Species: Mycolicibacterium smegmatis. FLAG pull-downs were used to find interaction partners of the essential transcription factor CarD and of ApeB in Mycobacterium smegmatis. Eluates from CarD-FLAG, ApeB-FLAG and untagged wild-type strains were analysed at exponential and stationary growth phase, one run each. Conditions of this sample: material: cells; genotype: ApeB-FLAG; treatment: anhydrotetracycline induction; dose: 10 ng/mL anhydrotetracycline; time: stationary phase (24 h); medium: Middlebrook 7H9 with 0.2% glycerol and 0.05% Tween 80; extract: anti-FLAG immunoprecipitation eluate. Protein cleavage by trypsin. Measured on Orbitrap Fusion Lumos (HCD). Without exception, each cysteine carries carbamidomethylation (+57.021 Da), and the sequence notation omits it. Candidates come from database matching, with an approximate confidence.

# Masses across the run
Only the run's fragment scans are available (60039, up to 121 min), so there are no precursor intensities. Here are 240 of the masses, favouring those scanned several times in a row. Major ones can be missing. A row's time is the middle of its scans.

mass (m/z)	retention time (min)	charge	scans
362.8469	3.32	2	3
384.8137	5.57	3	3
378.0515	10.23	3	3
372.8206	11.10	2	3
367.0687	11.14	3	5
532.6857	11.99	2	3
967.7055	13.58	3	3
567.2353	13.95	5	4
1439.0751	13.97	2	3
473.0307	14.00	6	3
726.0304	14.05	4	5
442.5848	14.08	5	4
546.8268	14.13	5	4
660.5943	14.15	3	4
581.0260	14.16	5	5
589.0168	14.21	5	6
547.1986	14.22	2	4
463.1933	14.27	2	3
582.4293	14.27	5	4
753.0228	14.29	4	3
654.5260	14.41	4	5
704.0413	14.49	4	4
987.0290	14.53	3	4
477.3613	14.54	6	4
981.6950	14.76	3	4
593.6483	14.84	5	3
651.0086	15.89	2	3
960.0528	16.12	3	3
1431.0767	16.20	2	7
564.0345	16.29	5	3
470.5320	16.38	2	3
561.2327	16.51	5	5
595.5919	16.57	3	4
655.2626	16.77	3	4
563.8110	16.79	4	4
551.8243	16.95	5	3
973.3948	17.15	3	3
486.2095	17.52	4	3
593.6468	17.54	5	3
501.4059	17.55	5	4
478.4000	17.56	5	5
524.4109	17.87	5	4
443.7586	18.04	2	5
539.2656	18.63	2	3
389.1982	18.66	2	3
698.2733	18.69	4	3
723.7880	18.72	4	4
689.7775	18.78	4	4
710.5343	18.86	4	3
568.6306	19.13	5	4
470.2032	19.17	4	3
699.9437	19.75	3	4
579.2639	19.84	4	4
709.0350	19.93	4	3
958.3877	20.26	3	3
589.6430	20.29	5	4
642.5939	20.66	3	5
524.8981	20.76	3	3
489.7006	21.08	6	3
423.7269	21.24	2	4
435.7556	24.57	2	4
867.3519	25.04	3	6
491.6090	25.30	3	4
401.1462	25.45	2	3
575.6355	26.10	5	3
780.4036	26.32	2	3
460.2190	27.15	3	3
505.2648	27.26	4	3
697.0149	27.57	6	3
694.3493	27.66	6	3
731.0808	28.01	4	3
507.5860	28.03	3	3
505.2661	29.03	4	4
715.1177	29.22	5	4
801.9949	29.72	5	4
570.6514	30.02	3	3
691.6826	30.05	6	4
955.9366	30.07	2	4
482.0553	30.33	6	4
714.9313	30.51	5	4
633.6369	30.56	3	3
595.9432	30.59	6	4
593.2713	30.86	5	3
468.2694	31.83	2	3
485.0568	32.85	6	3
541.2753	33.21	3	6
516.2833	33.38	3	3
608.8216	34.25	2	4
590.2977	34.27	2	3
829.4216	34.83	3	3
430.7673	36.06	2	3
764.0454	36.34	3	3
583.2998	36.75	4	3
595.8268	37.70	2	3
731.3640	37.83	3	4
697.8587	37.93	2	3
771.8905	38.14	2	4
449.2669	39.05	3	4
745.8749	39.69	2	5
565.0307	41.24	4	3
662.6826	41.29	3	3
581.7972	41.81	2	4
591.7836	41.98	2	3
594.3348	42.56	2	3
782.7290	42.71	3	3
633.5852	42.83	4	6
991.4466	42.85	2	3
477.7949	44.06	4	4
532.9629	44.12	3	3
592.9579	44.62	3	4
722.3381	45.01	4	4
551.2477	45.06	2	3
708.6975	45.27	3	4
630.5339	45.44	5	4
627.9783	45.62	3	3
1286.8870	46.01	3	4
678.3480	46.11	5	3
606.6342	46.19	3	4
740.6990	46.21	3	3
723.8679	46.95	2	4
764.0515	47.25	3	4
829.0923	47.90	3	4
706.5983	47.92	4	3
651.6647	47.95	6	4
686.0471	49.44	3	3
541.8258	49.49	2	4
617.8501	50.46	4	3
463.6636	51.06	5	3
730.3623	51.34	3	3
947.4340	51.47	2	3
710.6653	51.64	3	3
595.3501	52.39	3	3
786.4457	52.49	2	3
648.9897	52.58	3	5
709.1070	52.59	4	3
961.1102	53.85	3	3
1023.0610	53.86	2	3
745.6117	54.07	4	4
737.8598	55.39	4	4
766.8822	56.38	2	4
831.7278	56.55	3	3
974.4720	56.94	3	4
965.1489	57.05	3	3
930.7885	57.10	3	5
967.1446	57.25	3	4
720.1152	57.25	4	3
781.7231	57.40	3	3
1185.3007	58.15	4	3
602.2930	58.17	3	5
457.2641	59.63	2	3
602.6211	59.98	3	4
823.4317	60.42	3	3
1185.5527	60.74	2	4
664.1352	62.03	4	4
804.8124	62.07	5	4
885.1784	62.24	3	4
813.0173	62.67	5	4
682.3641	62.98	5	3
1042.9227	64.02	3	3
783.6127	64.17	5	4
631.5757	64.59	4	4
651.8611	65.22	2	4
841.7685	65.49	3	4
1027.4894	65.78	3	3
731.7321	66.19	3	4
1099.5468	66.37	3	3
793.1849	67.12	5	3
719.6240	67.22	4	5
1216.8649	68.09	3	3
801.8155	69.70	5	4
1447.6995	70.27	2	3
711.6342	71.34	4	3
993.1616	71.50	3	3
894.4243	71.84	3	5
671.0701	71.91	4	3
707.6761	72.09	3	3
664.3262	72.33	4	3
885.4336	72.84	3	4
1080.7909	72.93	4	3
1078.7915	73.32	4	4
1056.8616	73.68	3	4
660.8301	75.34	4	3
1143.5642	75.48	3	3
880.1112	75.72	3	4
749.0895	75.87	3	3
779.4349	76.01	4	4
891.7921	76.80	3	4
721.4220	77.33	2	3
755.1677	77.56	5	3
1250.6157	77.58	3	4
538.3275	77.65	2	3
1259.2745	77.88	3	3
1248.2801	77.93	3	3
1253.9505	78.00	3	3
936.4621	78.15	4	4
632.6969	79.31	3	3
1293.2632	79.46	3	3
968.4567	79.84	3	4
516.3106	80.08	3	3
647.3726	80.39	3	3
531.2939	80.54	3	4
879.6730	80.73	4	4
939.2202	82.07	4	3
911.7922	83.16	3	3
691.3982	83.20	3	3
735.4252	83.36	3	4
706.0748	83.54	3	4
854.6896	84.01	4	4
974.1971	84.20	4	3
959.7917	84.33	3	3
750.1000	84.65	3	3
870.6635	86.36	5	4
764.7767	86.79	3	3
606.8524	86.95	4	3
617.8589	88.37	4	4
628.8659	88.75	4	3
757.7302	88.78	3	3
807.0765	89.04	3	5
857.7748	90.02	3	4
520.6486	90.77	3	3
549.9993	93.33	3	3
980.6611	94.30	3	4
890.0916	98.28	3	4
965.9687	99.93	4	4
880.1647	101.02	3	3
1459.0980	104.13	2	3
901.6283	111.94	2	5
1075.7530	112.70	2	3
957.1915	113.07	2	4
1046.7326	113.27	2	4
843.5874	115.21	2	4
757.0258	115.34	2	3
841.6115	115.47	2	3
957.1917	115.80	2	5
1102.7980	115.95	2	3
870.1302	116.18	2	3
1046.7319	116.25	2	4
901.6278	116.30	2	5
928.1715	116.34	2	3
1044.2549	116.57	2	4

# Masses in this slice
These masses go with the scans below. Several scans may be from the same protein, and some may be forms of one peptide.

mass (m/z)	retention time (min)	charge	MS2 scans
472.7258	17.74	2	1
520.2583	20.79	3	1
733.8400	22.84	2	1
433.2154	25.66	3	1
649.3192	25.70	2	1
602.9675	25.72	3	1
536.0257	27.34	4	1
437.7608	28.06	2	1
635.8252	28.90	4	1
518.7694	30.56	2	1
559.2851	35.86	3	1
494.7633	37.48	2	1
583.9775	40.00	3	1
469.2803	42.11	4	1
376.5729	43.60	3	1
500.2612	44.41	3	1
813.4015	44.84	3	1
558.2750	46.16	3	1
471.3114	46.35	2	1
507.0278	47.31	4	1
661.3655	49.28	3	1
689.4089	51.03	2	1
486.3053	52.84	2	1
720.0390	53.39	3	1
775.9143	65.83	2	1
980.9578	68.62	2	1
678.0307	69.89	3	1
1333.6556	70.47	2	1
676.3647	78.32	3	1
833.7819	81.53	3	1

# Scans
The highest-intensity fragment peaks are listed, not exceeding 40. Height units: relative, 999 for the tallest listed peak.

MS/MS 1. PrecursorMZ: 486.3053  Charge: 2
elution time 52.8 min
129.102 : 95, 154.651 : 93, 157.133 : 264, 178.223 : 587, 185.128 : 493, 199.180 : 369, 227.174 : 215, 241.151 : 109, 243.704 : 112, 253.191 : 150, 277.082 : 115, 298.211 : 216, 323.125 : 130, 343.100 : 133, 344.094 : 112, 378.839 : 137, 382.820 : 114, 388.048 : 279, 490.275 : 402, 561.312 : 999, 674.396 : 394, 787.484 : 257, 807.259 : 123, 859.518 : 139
Matches:
1. LALLAAFPR - 99%
From: Polyketide cyclase / dehydrase and lipid transport (MSMEI_5253, I7GE23)
Identified fragments: 157.133 a2, 185.128 b2, 199.180 internal LL-CO, 227.174 internal LL, 298.211 b3, 490.275 y4, 561.312 y5, 674.396 y6, 787.484 y7

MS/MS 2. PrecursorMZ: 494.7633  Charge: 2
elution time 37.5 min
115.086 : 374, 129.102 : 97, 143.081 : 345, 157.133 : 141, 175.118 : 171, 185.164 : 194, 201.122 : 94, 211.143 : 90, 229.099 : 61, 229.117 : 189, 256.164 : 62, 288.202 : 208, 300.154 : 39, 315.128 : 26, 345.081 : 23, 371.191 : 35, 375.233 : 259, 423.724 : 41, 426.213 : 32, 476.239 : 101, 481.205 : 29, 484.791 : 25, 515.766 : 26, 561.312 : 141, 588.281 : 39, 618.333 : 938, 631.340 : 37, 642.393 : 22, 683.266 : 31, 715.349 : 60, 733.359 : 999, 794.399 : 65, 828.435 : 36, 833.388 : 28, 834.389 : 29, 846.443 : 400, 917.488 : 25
Matches:
1. AALDGWTVR - 99%
From: glycine oxidase (thiO, I7F6N2)
Identified fragments: 115.086 a2, 143.081 b2, 175.118 y1, 201.122 internal TV, 229.117 internal LD, 256.164 b3, 300.154 internal ALD, 371.191 b4, 375.233 y3, 423.724 y7++, 561.312 y4, 618.333 y5, 733.359 y6, 828.435 y7-H2O, 846.443 y7, 917.488 y8

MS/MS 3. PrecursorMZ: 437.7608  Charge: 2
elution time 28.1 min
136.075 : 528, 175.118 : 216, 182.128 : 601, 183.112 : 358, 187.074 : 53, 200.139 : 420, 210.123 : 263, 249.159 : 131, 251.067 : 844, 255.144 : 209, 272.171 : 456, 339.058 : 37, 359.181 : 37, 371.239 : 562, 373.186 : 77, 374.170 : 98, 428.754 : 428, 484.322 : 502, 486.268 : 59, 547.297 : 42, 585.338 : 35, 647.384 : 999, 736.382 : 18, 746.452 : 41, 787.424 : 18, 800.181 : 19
Matches:
1. QVYLVPR - 99%
From: glycine oxidase (thiO, I7F6N2)
Identified fragments: 136.075 imm(Y), 175.118 y1, 200.139 a2, 210.123 b2-H2O, 255.144 y2-NH3, 272.171 y2, 371.239 y3, 373.186 b3-H2O, 374.170 b3-NH3, 428.754 precursor-H2O++, 484.322 y4, 486.268 b4-H2O, 585.338 b5-H2O, 647.384 y5, 746.452 y6

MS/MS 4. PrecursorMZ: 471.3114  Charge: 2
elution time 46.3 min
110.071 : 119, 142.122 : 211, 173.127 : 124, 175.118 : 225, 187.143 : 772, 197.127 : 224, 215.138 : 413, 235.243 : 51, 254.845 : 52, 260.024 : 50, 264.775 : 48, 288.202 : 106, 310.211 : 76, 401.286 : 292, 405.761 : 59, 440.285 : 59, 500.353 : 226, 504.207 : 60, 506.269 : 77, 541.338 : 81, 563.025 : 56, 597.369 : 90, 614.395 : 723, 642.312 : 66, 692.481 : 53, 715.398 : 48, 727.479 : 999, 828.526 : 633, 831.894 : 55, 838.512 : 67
Matches:
1. ITLNVILR - 99%
From: Cytochrome P450 138 cyp138 (cyp138, I7GAW4)
Identified fragments: 175.118 y1, 187.143 a2, 197.127 b2-H2O, 215.138 b2, 288.202 y2, 310.211 b3-H2O, 401.286 y3, 405.761 y7-H2O++, 440.285 internal LNVI, 500.353 y4, 541.338 b5, 597.369 y5-NH3, 614.395 y5, 727.479 y6, 828.526 y7

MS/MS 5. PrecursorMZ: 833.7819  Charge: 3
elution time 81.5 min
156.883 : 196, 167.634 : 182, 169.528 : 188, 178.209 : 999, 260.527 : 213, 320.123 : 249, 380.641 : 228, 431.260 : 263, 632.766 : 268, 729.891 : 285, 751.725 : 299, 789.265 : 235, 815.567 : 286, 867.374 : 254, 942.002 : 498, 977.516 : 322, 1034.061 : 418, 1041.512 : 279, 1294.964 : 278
Matches:
1. N[Deamidated]GFLLAPWTAERVAAELEVGVGAK - 60%
From: glycine oxidase (thiO, I7F6N2), if the peptide is right
Identified fragments: 320.123 b3, 431.260 y5, 942.002 y18++, 977.516 y19++, 1034.061 y20++

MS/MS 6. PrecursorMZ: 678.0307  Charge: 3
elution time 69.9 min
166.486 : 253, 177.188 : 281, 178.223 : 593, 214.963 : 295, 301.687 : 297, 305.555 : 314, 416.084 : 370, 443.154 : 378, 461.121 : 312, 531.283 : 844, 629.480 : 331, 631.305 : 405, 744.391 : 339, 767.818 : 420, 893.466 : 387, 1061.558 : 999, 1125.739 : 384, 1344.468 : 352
Matches:
1. LPADYALQVPADYIDVLR - 60%
From: Ribulokinase (MSMEI_1673, I7F995), if the peptide is right
Identified fragments: 531.283 y9++, 631.305 b6, 744.391 b7, 893.466 y7, 1061.558 y9

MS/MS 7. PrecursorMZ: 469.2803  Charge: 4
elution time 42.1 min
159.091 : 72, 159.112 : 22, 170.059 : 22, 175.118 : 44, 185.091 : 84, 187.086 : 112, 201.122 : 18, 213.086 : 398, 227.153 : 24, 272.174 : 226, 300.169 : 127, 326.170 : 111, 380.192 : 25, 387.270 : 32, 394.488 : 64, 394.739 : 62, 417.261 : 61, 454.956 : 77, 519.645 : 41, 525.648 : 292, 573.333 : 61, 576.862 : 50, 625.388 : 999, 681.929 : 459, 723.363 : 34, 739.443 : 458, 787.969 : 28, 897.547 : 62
Matches:
1. LWPDLPVRPVKGEVLR - 99%
From: glycine oxidase (thiO, I7F6N2)
Identified fragments: 159.091 imm(W), 175.118 y1, 185.091 internal PD-CO, 213.086 internal PD, 272.174 a2, 300.169 b2, 326.170 internal PDL, 387.270 y3, 394.488 y14++++, 394.739 y14++++ M+1, 417.261 y11+++, 454.956 y12+++, 525.648 y14+++, 573.333 y5, 576.862 y10++, 625.388 y11++, 681.929 y12++, 739.443 y13++, 787.969 y14++, 897.547 y8

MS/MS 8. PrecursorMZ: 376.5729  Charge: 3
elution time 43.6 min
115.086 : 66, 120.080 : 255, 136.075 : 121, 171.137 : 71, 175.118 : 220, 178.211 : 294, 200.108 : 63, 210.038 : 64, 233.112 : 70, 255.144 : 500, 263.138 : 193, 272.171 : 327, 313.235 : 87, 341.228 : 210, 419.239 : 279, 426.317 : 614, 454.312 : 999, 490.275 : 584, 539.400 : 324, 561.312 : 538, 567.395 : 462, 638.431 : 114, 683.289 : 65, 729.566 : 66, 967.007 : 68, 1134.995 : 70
Relative to scan 1, the neutral mass is about 156.10 Da heavier. Shared peaks include that scan's y4 and y5. Shifted by that mass: that scan's b2 to 341.228 (b3 here), b3 to 454.312 (b4 here).
Matches:
1. RLALLAAFPR - 99%
From: Polyketide cyclase / dehydrase and lipid transport (MSMEI_5253, I7GE23)
Identified fragments: 120.080 imm(F), 175.118 y1, 255.144 y2-NH3, 272.171 y2, 313.235 a3, 341.228 b3, 419.239 y3, 426.317 a4, 454.312 b4, 490.275 y4, 539.400 a5, 561.312 y5, 567.395 b5, 638.431 b6

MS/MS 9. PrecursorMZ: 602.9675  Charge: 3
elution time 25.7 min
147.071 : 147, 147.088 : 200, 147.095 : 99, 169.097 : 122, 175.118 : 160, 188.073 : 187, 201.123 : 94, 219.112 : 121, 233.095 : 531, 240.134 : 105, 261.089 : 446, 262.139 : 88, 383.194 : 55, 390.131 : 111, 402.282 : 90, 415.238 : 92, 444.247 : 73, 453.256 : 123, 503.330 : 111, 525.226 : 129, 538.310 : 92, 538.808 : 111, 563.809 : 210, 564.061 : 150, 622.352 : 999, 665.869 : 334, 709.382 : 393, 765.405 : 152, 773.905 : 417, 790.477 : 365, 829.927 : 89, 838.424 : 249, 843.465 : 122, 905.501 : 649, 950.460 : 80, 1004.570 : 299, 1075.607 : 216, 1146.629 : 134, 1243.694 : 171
Matches:
1. MEESSPAAVDSSLTVKR - 99%
From: Polyketide cyclase / dehydrase and lipid transport (MSMEI_5253, I7GE23)
Identified fragments: 169.097 internal PA, 175.118 y1, 201.123 internal SL, 233.095 a2, 240.134 internal PAA, 261.089 b2, 390.131 b3, 402.282 y3, 444.247 y8-H2O++, 453.256 y8++, 503.330 y4, 538.310 y10++, 538.808 y10++ M+1, 622.352 y12++, 665.869 y13++, 709.382 y14++, 773.905 y15++, 790.477 y7, 838.424 y16++, 905.501 y8, 1004.570 y9, 1075.607 y10, 1243.694 y12

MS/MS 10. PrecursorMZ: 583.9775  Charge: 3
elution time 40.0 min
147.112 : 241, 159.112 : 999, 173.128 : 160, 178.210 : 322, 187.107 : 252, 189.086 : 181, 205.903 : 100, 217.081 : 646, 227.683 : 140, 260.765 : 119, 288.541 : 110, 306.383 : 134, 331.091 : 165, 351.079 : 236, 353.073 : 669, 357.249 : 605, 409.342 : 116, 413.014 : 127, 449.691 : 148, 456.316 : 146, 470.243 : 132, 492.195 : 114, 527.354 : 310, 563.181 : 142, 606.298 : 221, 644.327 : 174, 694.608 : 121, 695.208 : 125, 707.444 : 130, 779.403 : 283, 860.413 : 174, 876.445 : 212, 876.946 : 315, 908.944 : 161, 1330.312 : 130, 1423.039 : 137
Matches:
1. ALVHEWEGSDVAVPLK - 90%
From: Amino acid permease (MSMEG_2772, A0QW15)
Identified fragments: 147.112 y1, 357.249 y3, 456.316 y4, 527.354 y5

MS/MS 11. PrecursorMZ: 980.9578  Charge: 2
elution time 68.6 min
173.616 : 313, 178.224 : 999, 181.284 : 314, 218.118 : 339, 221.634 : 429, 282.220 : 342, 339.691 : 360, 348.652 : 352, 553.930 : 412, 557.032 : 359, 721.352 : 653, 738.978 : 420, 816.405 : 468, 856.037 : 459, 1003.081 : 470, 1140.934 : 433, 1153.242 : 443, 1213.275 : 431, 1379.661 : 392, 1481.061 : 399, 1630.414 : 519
Matches: none found

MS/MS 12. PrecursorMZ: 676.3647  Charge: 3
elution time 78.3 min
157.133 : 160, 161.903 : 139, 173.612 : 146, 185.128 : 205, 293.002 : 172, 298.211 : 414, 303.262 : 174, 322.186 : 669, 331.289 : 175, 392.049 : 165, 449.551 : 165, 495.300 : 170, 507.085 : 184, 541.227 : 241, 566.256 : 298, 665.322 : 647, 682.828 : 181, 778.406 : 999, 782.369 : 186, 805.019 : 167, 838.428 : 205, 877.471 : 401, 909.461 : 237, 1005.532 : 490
Matches:
1. ALLAPADDAALQVIVEDFR - 99%
From: Phosphonoacetaldehyde hydrolase (MSMEG_4401, A0R0I8)
Identified fragments: 157.133 a2, 185.128 b2, 298.211 b3, 322.186 y2, 566.256 y4, 665.322 y5, 778.406 y6, 838.428 b9, 877.471 y7, 909.461 b10, 1005.532 y8

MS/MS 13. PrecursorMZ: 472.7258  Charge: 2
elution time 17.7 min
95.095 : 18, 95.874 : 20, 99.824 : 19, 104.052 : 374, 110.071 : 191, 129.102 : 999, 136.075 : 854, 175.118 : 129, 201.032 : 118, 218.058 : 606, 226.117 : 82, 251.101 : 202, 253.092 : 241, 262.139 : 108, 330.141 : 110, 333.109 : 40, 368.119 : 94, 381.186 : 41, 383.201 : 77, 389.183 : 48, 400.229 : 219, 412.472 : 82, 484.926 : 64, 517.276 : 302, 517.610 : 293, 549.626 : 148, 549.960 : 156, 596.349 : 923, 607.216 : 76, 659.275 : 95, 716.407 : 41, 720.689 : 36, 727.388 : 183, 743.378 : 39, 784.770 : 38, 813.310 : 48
Matches:
1. GCMPVPQR - 70%
From: glycine oxidase (thiO, I7F6N2), if the peptide is right
Identified fragments: 104.052 imm(M), 175.118 y1, 218.058 b2, 383.201 y3-NH3, 400.229 y3, 596.349 y5, 727.388 y6

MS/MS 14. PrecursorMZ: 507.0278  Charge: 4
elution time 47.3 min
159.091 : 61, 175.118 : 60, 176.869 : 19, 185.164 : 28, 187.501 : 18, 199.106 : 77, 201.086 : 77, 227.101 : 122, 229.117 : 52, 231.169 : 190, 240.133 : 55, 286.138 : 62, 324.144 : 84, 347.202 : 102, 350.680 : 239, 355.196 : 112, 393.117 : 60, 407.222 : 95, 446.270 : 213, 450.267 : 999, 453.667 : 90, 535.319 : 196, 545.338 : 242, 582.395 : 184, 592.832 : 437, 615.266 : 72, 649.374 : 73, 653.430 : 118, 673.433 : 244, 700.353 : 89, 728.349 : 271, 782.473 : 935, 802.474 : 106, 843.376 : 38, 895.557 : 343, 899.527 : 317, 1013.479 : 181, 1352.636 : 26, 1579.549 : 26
Matches:
1. LWHSGFLDGLPEKVVTAR - 99%
From: glycine oxidase (thiO, I7F6N2)
Identified fragments: 159.091 imm(W), 175.118 y1, 199.106 internal PE-CO, 227.101 internal PE, 229.117 internal LD, 286.138 internal LDG, 324.144 internal WH, 347.202 y3, 355.196 internal PEK, 446.270 y4, 450.267 y8++, 535.319 y10++, 545.338 y5, 592.832 y11++, 649.374 y12++, 673.433 y6, 700.353 a6, 728.349 b6, 802.474 y7, 899.527 y8, 1013.479 b9
Looks chimeric with: KAGILVAEIV [z=2] - 231.169 y2, 582.395 b6, 653.430 b7, 782.473 b8, 895.557 b9

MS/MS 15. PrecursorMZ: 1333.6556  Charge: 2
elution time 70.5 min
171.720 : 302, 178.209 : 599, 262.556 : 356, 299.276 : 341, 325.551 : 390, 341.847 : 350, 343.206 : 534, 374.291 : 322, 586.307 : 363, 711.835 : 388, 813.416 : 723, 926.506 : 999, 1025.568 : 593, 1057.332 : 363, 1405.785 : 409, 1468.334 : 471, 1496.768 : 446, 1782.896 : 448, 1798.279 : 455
Matches:
1. WAGQVDDLADVDADAVVIANGIDAPR - 60%
From: glycine oxidase (thiO, I7F6N2), if the peptide is right
Identified fragments: 343.206 y3, 813.416 y8, 926.506 y9, 1025.568 y10, 1496.768 y15

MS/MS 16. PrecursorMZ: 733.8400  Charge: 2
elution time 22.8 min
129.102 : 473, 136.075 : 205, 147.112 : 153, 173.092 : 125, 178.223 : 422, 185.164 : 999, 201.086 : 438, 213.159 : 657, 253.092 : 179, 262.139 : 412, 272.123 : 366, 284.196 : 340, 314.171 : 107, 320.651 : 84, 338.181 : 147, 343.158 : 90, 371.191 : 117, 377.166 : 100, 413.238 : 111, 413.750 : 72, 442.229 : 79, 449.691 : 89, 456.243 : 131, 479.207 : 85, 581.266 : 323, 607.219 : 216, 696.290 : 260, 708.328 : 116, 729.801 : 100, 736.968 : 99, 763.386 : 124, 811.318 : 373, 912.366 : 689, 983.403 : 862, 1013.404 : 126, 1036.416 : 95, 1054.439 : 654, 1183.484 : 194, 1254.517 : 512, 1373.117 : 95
Matches:
1. LVAEAATDDNEYR - 99%
From: Cytochrome P450 138 cyp138 (cyp138, I7GAW4)
Identified fragments: 136.075 imm(Y), 173.092 internal AT, 185.164 a2, 201.086 internal AE, 213.159 b2, 272.123 internal AEA, 284.196 b3, 338.181 y2, 343.158 internal AEAA, 371.191 internal VAEA, 413.238 b4, 581.266 y4, 696.290 y5, 811.318 y6, 912.366 y7, 983.403 y8, 1054.439 y9, 1183.484 y10, 1254.517 y11

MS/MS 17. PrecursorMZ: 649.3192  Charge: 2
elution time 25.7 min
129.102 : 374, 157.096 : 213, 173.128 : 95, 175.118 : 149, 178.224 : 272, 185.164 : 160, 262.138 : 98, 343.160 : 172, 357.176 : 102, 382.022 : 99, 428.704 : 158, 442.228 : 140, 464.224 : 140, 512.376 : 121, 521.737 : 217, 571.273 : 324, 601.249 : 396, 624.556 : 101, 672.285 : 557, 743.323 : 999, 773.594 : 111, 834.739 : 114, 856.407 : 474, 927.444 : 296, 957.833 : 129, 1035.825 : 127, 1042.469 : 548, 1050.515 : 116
Matches:
1. GVVDALAAHCER - 99%
From: glycine oxidase (thiO, I7F6N2)
Identified fragments: 129.102 a2, 157.096 b2, 175.118 y1, 428.704 y7++, 442.228 b5, 464.224 y8++, 521.737 y9++, 571.273 y10++, 601.249 y4, 672.285 y5, 743.323 y6, 856.407 y7, 927.444 y8, 1042.469 y9

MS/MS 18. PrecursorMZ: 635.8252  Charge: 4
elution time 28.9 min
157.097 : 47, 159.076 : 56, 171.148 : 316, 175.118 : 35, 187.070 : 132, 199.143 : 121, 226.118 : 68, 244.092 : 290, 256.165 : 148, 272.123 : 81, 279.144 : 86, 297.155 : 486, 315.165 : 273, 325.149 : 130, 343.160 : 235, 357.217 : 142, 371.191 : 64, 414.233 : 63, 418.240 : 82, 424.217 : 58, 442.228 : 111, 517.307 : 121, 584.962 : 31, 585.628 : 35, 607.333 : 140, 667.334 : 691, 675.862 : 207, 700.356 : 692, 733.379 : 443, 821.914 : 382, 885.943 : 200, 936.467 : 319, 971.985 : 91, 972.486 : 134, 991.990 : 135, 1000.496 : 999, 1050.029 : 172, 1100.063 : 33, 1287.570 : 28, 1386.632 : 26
Matches:
1. ADGVVVGATQYEHGRDTAPVVSGVR - 99%
From: glycine oxidase (thiO, I7F6N2)
Identified fragments: 157.097 internal GV, 159.076 a2, 171.148 internal VV-CO, 175.118 y1, 187.070 b2, 199.143 internal VV, 244.092 b3, 256.165 internal GVV, 272.123 internal DGV, 315.165 a4, 325.149 b4-H2O, 343.160 b4, 357.217 y7++, 371.191 internal DGVV, 414.233 a5, 418.240 y4, 424.217 b5-H2O, 442.228 b5, 517.307 y5, 607.333 y12++, 667.334 y19+++, 675.862 y13++, 700.356 y20+++, 733.379 y21+++, 821.914 y15++, 885.943 y16++, 936.467 y17++, 971.985 y18++, 972.486 y18++ M+1, 991.990 y19-NH3++, 1000.496 y19++, 1050.029 y20++

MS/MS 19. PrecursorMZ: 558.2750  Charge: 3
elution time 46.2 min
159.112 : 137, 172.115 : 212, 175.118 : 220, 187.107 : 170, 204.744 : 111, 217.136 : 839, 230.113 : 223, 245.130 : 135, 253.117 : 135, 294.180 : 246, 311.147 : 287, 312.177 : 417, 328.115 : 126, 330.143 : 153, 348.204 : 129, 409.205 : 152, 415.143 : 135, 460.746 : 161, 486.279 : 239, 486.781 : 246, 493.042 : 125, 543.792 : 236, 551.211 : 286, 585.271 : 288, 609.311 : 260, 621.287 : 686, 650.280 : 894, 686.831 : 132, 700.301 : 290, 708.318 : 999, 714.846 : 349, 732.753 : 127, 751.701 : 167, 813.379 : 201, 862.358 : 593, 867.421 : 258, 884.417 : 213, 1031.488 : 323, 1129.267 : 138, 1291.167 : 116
Matches:
1. MLGPGSVFALDGTDHR - 99%
From: Cytochrome P450 138 cyp138 (cyp138, I7GAW4)
Identified fragments: 175.118 y1, 217.136 a2, 245.130 b2, 312.177 y2, 585.271 y5, 700.301 y6, 714.846 y14++, 813.379 y7, 884.417 y8, 1031.488 y9

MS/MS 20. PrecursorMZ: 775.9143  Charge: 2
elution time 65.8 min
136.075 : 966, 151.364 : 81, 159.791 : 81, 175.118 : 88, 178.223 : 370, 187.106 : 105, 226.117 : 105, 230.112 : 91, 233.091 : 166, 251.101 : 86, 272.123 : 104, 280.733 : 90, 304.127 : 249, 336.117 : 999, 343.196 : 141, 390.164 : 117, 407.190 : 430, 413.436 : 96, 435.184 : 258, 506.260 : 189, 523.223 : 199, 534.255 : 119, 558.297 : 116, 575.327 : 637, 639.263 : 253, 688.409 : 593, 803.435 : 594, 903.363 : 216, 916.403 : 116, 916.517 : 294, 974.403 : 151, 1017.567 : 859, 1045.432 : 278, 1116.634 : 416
Matches:
1. YGDVVTLDIPVFGR - 99%
From: Cytochrome P450 138 cyp138 (cyp138, I7GAW4)
Identified fragments: 136.075 imm(Y), 175.118 y1, 272.123 internal GDV, 336.117 b3, 407.190 a4, 435.184 b4, 506.260 a5, 534.255 b5, 558.297 y5-NH3, 575.327 y5, 688.409 y6, 803.435 y7, 916.517 y8, 1017.567 y9, 1116.634 y10

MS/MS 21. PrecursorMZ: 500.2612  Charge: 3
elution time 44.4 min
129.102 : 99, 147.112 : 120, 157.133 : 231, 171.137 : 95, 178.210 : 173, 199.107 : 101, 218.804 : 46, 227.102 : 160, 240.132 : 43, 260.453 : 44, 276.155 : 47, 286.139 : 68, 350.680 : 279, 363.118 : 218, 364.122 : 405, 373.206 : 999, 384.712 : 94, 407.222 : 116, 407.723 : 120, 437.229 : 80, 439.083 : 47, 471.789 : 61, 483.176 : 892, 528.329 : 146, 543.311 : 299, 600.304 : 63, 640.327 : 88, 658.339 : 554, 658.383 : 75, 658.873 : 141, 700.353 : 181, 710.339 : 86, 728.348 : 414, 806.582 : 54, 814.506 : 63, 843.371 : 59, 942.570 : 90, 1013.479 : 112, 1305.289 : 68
Relative to scan 14, the neutral mass is about 526.32 Da lighter. The peaks in common include that scan's b6 and b9. Shifted by that mass: that scan's y6 to 147.112 (y1 here), y7 to 276.155 (y2 here), y8 to 373.206 (y3 here).
Matches:
1. LWHSGFLDGLPEK - 99%
From: glycine oxidase (thiO, I7F6N2)
Identified fragments: 129.102 y1-H2O, 147.112 y1, 199.107 internal PE-CO, 227.102 internal PE, 276.155 y2, 286.139 internal LDG, 373.206 y3, 437.229 b3, 543.311 y5, 600.304 y11++, 640.327 y6-H2O, 658.339 y6, 700.353 a6, 710.339 b6-H2O, 728.348 b6, 1013.479 b9

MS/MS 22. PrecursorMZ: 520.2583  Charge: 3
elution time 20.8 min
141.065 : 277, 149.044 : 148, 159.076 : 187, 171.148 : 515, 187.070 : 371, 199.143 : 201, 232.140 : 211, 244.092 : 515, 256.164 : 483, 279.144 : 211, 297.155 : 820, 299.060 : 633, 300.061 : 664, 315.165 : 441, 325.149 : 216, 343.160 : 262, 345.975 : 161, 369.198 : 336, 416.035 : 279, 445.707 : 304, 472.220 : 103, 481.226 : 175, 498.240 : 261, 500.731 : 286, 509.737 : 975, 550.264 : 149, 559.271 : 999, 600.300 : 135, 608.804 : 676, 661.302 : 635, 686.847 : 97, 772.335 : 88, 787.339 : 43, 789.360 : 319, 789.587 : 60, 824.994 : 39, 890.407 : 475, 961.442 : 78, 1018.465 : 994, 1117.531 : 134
Relative to scan 18, this peptide measures about 981.52 Da lighter. Recurring here: scan 18's b2, b3 and b4. Moved by the same mass, divided by the ion's charge: scan 18's y17++ to 445.707 (y7++ here), y18++ to 481.226 (y8++ here), y19++ to 509.737 (y9++ here), y20++ to 559.271 (y10++ here).
Matches:
1. ADGVVVGATQYEHGR - 99%
From: glycine oxidase (thiO, I7F6N2)
Identified fragments: 159.076 a2, 171.148 internal VV-CO, 187.070 b2, 199.143 internal VV, 232.140 y2, 244.092 b3, 256.164 internal GVV, 315.165 a4, 325.149 b4-H2O, 343.160 b4, 369.198 y3, 445.707 y7++, 472.220 y8-H2O++, 481.226 y8++, 498.240 y4, 500.731 y9-H2O++, 509.737 y9++, 550.264 y10-H2O++, 559.271 y10++, 608.804 y11++, 661.302 y5, 686.847 y13++, 772.335 y6-NH3, 789.360 y6, 890.407 y7, 961.442 y8, 1018.465 y9, 1117.531 y10

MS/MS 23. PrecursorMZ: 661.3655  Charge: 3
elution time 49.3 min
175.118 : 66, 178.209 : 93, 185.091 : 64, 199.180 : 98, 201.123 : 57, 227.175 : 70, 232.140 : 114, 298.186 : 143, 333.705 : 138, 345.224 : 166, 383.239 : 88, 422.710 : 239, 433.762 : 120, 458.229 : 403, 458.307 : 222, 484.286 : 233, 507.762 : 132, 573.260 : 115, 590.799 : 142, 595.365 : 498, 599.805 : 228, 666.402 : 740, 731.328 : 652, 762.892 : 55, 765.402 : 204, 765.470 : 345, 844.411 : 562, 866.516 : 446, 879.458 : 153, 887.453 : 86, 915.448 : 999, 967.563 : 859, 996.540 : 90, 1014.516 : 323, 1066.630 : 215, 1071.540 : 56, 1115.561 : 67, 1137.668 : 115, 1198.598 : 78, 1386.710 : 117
Matches:
1. RTAEDTGLAVTTVAHLLGR selected as M+1 - 90%
From: Glycerol-3-phosphate dehydrogenase (MSMEG_6761, A0R730)
Identified fragments: 175.118 y1, 199.180 internal LL-CO, 201.123 internal VT, 227.175 internal LL, 232.140 y2, 298.186 y5++, 333.705 y6++, 345.224 y3, 383.239 y7++, 422.710 b8++, 433.762 y8++, 458.229 b4, 458.307 y4, 484.286 y9++, 507.762 b10++, 573.260 b5, 595.365 y5, 599.805 b12-H2O++, 666.402 y6, 731.328 b7, 765.470 y7, 844.411 b8, 866.516 y8, 887.453 a9, 915.448 b9, 967.563 y9, 1014.516 b10, 1066.630 y10, 1115.561 b11, 1137.668 y11, 1198.598 b12-H2O, 1386.710 b14

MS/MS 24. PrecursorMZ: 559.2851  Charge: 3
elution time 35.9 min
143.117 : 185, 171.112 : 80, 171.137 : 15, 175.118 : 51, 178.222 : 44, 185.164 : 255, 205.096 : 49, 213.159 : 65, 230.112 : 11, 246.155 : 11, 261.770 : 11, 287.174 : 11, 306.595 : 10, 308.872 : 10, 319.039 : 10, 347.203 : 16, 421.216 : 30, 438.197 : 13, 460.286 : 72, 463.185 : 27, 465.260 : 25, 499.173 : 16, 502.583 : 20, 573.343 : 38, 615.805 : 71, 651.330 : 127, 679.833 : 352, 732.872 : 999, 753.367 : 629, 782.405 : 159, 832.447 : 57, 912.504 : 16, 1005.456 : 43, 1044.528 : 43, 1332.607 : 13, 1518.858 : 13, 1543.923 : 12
Matches:
1. AVFGADGEQLDELRR - 99%
From: Cytochrome P450 138 cyp138 (cyp138, I7GAW4)
Identified fragments: 143.117 a2, 171.112 b2, 175.118 y1, 205.096 internal FG, 287.174 y4++, 465.260 y7++, 502.583 y13+++, 573.343 y4, 615.805 y10++, 679.833 y12++, 753.367 y13++
Looks chimeric with: LVYTRPDGLSDLTAR [z=3] - 213.159 b2, 246.155 y2, 347.203 y3, 460.286 y4, 832.447 y8, 1044.528 y10

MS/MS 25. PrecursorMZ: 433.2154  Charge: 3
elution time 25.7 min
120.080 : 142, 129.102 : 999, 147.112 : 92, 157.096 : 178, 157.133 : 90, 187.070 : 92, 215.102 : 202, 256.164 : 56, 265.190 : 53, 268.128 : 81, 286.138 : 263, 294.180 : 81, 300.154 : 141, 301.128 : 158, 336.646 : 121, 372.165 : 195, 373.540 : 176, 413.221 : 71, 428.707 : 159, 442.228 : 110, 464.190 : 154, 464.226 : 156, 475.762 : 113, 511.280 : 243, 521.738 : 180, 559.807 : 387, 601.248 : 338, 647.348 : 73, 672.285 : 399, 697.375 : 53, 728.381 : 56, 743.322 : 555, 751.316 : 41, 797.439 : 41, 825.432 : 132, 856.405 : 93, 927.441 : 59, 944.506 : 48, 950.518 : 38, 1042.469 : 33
Same neutral mass as scan 17, at another charge and at about the same time. The peaks in common include that scan's y5, y6, y7, y7++, y8, y8++, y9 and y9++.
Matches:
1. GVVDALAAHCER - 99%
From: glycine oxidase (thiO, I7F6N2)
Identified fragments: 129.102 a2, 157.096 b2, 187.070 internal DA, 215.102 internal VD, 256.164 b3, 286.138 internal VDA, 300.154 internal DAL, 301.128 y4++, 336.646 y5++, 372.165 y6++, 428.707 y7++, 442.228 b5, 464.190 y3, 464.226 y8++, 521.738 y9++, 601.248 y4, 672.285 y5, 743.322 y6, 856.405 y7, 927.441 y8, 1042.469 y9

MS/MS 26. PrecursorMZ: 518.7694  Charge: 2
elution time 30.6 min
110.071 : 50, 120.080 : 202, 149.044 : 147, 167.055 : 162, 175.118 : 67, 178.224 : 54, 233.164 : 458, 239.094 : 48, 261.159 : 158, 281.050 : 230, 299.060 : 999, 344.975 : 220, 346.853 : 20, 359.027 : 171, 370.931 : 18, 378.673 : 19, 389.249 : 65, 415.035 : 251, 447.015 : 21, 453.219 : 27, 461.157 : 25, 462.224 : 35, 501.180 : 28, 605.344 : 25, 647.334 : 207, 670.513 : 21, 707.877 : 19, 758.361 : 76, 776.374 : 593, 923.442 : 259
Matches:
1. IFEEETLR - 99%
From: Cytochrome P450 138 cyp138 (cyp138, I7GAW4)
Identified fragments: 120.080 imm(F), 175.118 y1, 233.164 a2, 261.159 b2, 389.249 y3, 453.219 y7-H2O++, 462.224 y7++, 647.334 y5, 758.361 y6-H2O, 776.374 y6, 923.442 y7

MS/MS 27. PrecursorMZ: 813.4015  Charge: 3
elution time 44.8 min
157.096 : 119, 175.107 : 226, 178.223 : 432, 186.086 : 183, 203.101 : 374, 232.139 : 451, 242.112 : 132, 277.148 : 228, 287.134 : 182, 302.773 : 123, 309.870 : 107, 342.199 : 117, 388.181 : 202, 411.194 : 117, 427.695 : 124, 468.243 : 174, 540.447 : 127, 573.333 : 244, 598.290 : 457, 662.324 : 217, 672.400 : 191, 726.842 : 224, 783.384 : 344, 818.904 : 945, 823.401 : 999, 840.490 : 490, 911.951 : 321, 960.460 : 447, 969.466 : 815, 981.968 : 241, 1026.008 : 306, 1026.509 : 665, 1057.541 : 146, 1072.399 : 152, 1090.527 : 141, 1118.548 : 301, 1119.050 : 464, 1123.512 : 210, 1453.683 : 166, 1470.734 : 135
Matches:
1. TTGQLDSVAIESLYHPQPGPDGR - 99%
From: Conserved membrane protein (MSMEI_0228, I7G2Q1)
Identified fragments: 175.107 a2, 186.086 internal GQ, 203.101 b2, 232.139 y2, 242.112 b3-H2O, 287.134 internal TGQ, 388.181 b4, 598.290 y6, 662.324 y12++, 726.842 y13++, 783.384 y14++, 818.904 y15++, 823.401 y8, 911.951 y17++, 960.460 y9, 1026.008 y19++, 1026.509 y19++ M+1, 1118.548 y21++, 1119.050 y21++ M+1, 1123.512 y10

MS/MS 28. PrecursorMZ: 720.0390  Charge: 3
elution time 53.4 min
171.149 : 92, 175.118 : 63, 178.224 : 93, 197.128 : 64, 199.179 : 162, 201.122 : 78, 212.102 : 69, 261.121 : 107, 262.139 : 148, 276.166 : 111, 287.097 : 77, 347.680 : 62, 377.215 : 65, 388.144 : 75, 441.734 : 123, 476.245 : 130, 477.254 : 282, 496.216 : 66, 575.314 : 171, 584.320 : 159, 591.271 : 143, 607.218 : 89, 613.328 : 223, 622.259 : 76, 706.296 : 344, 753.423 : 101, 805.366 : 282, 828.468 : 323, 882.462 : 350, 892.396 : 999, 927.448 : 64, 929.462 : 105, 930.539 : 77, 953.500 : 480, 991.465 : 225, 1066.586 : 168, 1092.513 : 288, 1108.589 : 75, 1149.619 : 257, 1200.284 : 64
Matches:
1. ATRPDVLEAITVSVDDAETR - 99%
From: Amino acid permease (MSMEG_2772, A0QW15)
Identified fragments: 175.118 y1, 201.122 internal TV, 276.166 y2, 377.215 b7++, 441.734 b8++, 476.245 y4, 477.254 b9++, 575.314 b11-H2O++, 584.320 b11++, 591.271 y5, 706.296 y6, 753.423 b7, 805.366 y7, 882.462 b8, 892.396 y8, 953.500 b9, 991.465 y9, 1066.586 b10, 1092.513 y10, 1149.619 b11-H2O

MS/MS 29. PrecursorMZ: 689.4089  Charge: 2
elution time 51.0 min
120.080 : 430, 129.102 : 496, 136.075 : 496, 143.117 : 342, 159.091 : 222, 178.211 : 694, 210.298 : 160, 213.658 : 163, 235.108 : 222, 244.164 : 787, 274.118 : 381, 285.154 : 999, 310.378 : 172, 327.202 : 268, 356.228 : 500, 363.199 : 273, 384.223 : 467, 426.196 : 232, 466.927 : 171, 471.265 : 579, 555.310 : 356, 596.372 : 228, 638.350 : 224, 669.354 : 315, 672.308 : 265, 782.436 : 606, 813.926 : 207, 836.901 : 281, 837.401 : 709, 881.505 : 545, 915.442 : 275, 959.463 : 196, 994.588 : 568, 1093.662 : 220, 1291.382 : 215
Matches:
1. GINVLVINPVDPK - 99%
From: Periplasmic binding protein/LacI transcriptional regulator (MSMEI_3018, I7G195)
Identified fragments: 129.102 y1-H2O, 143.117 a2, 244.164 y2, 285.154 b3, 327.202 internal INV, 356.228 a4, 384.223 b4, 426.196 internal NPVD, 555.310 y5, 596.372 b6, 669.354 y6, 782.436 y7, 881.505 y8, 994.588 y9, 1093.662 y10

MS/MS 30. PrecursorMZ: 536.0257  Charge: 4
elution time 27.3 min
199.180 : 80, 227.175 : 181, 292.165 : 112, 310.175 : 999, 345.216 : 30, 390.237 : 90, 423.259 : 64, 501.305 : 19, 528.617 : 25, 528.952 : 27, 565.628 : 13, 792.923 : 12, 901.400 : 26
Matches: not identified

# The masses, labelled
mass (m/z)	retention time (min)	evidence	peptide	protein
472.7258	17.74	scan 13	GCMPVPQR (uncertain)	thiO, if the peptide is right
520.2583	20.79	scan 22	ADGVVVGATQYEHGR	thiO
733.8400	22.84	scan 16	LVAEAATDDNEYR	cyp138
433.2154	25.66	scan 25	GVVDALAAHCER	thiO
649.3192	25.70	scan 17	GVVDALAAHCER	thiO
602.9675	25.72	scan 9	MEESSPAAVDSSLTVKR	Polyketide cyclase / dehydrase and lipid transport (I7GE23)
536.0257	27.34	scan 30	unknown	-
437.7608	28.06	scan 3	QVYLVPR	thiO
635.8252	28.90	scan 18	ADGVVVGATQYEHGRDTAPVVSGVR	thiO
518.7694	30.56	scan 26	IFEEETLR	cyp138
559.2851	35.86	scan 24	AVFGADGEQLDELRR	cyp138
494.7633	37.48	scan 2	AALDGWTVR	thiO
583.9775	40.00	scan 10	ALVHEWEGSDVAVPLK	Amino acid permease (A0QW15)
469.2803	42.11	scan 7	LWPDLPVRPVKGEVLR	thiO
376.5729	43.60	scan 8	RLALLAAFPR	Polyketide cyclase / dehydrase and lipid transport (I7GE23)
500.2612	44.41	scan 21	LWHSGFLDGLPEK	thiO
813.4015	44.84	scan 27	TTGQLDSVAIESLYHPQPGPDGR	Conserved membrane protein (I7G2Q1)
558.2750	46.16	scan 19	MLGPGSVFALDGTDHR	cyp138
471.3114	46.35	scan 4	ITLNVILR	cyp138
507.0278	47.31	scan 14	LWHSGFLDGLPEKVVTAR	thiO
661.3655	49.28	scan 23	RTAEDTGLAVTTVAHLLGR selected as M+1	Glycerol-3-phosphate dehydrogenase (A0R730)
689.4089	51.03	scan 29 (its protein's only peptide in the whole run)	GINVLVINPVDPK	Periplasmic binding protein/LacI transcriptional regulator (I7G195) (rests on one peptide)
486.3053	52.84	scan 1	LALLAAFPR	Polyketide cyclase / dehydrase and lipid transport (I7GE23)
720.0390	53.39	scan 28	ATRPDVLEAITVSVDDAETR	Amino acid permease (A0QW15)
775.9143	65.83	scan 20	YGDVVTLDIPVFGR	cyp138
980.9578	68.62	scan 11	unknown	-
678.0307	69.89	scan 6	LPADYALQVPADYIDVLR (uncertain)	Ribulokinase (I7F995), if the peptide is right
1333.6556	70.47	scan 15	WAGQVDDLADVDADAVVIANGIDAPR (uncertain)	thiO, if the peptide is right
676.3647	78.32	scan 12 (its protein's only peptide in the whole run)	ALLAPADDAALQVIVEDFR	Phosphonoacetaldehyde hydrolase (A0R0I8) (rests on one peptide)
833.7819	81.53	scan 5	N[Deamidated]GFLLAPWTAERVAAELEVGVGAK (uncertain)	thiO, if the peptide is right

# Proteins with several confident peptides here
- Scans 1, 8 and 9: 3 peptides of Polyketide cyclase / dehydrase and lipid transport (MSMEI_5253, I7GE23). These scans cover residues 1-17 and 131-140 of its 159 residues.
- Scans 2, 3, 7, 14, 17, 18, 21, 22 and 25: 8 peptides of glycine oxidase (thiO, I7F6N2). These scans cover residues 29-37, 77-94, 156-167, 198-213 and 236-267 of its 342 residues. Scans 5, 13 and 15 may belong here too.
- Scans 4, 16, 19, 20, 24 and 26: 6 peptides of Cytochrome P450 138 cyp138 (cyp138, I7GAW4). These scans cover residues 70-83, 114-129, 150-157, 177-199 and 316-328 of its 470 residues.
- Scans 10 and 28: 2 peptides of Amino acid permease (MSMEG_2772, A0QW15). These scans cover residues 532-567 of its 664 residues.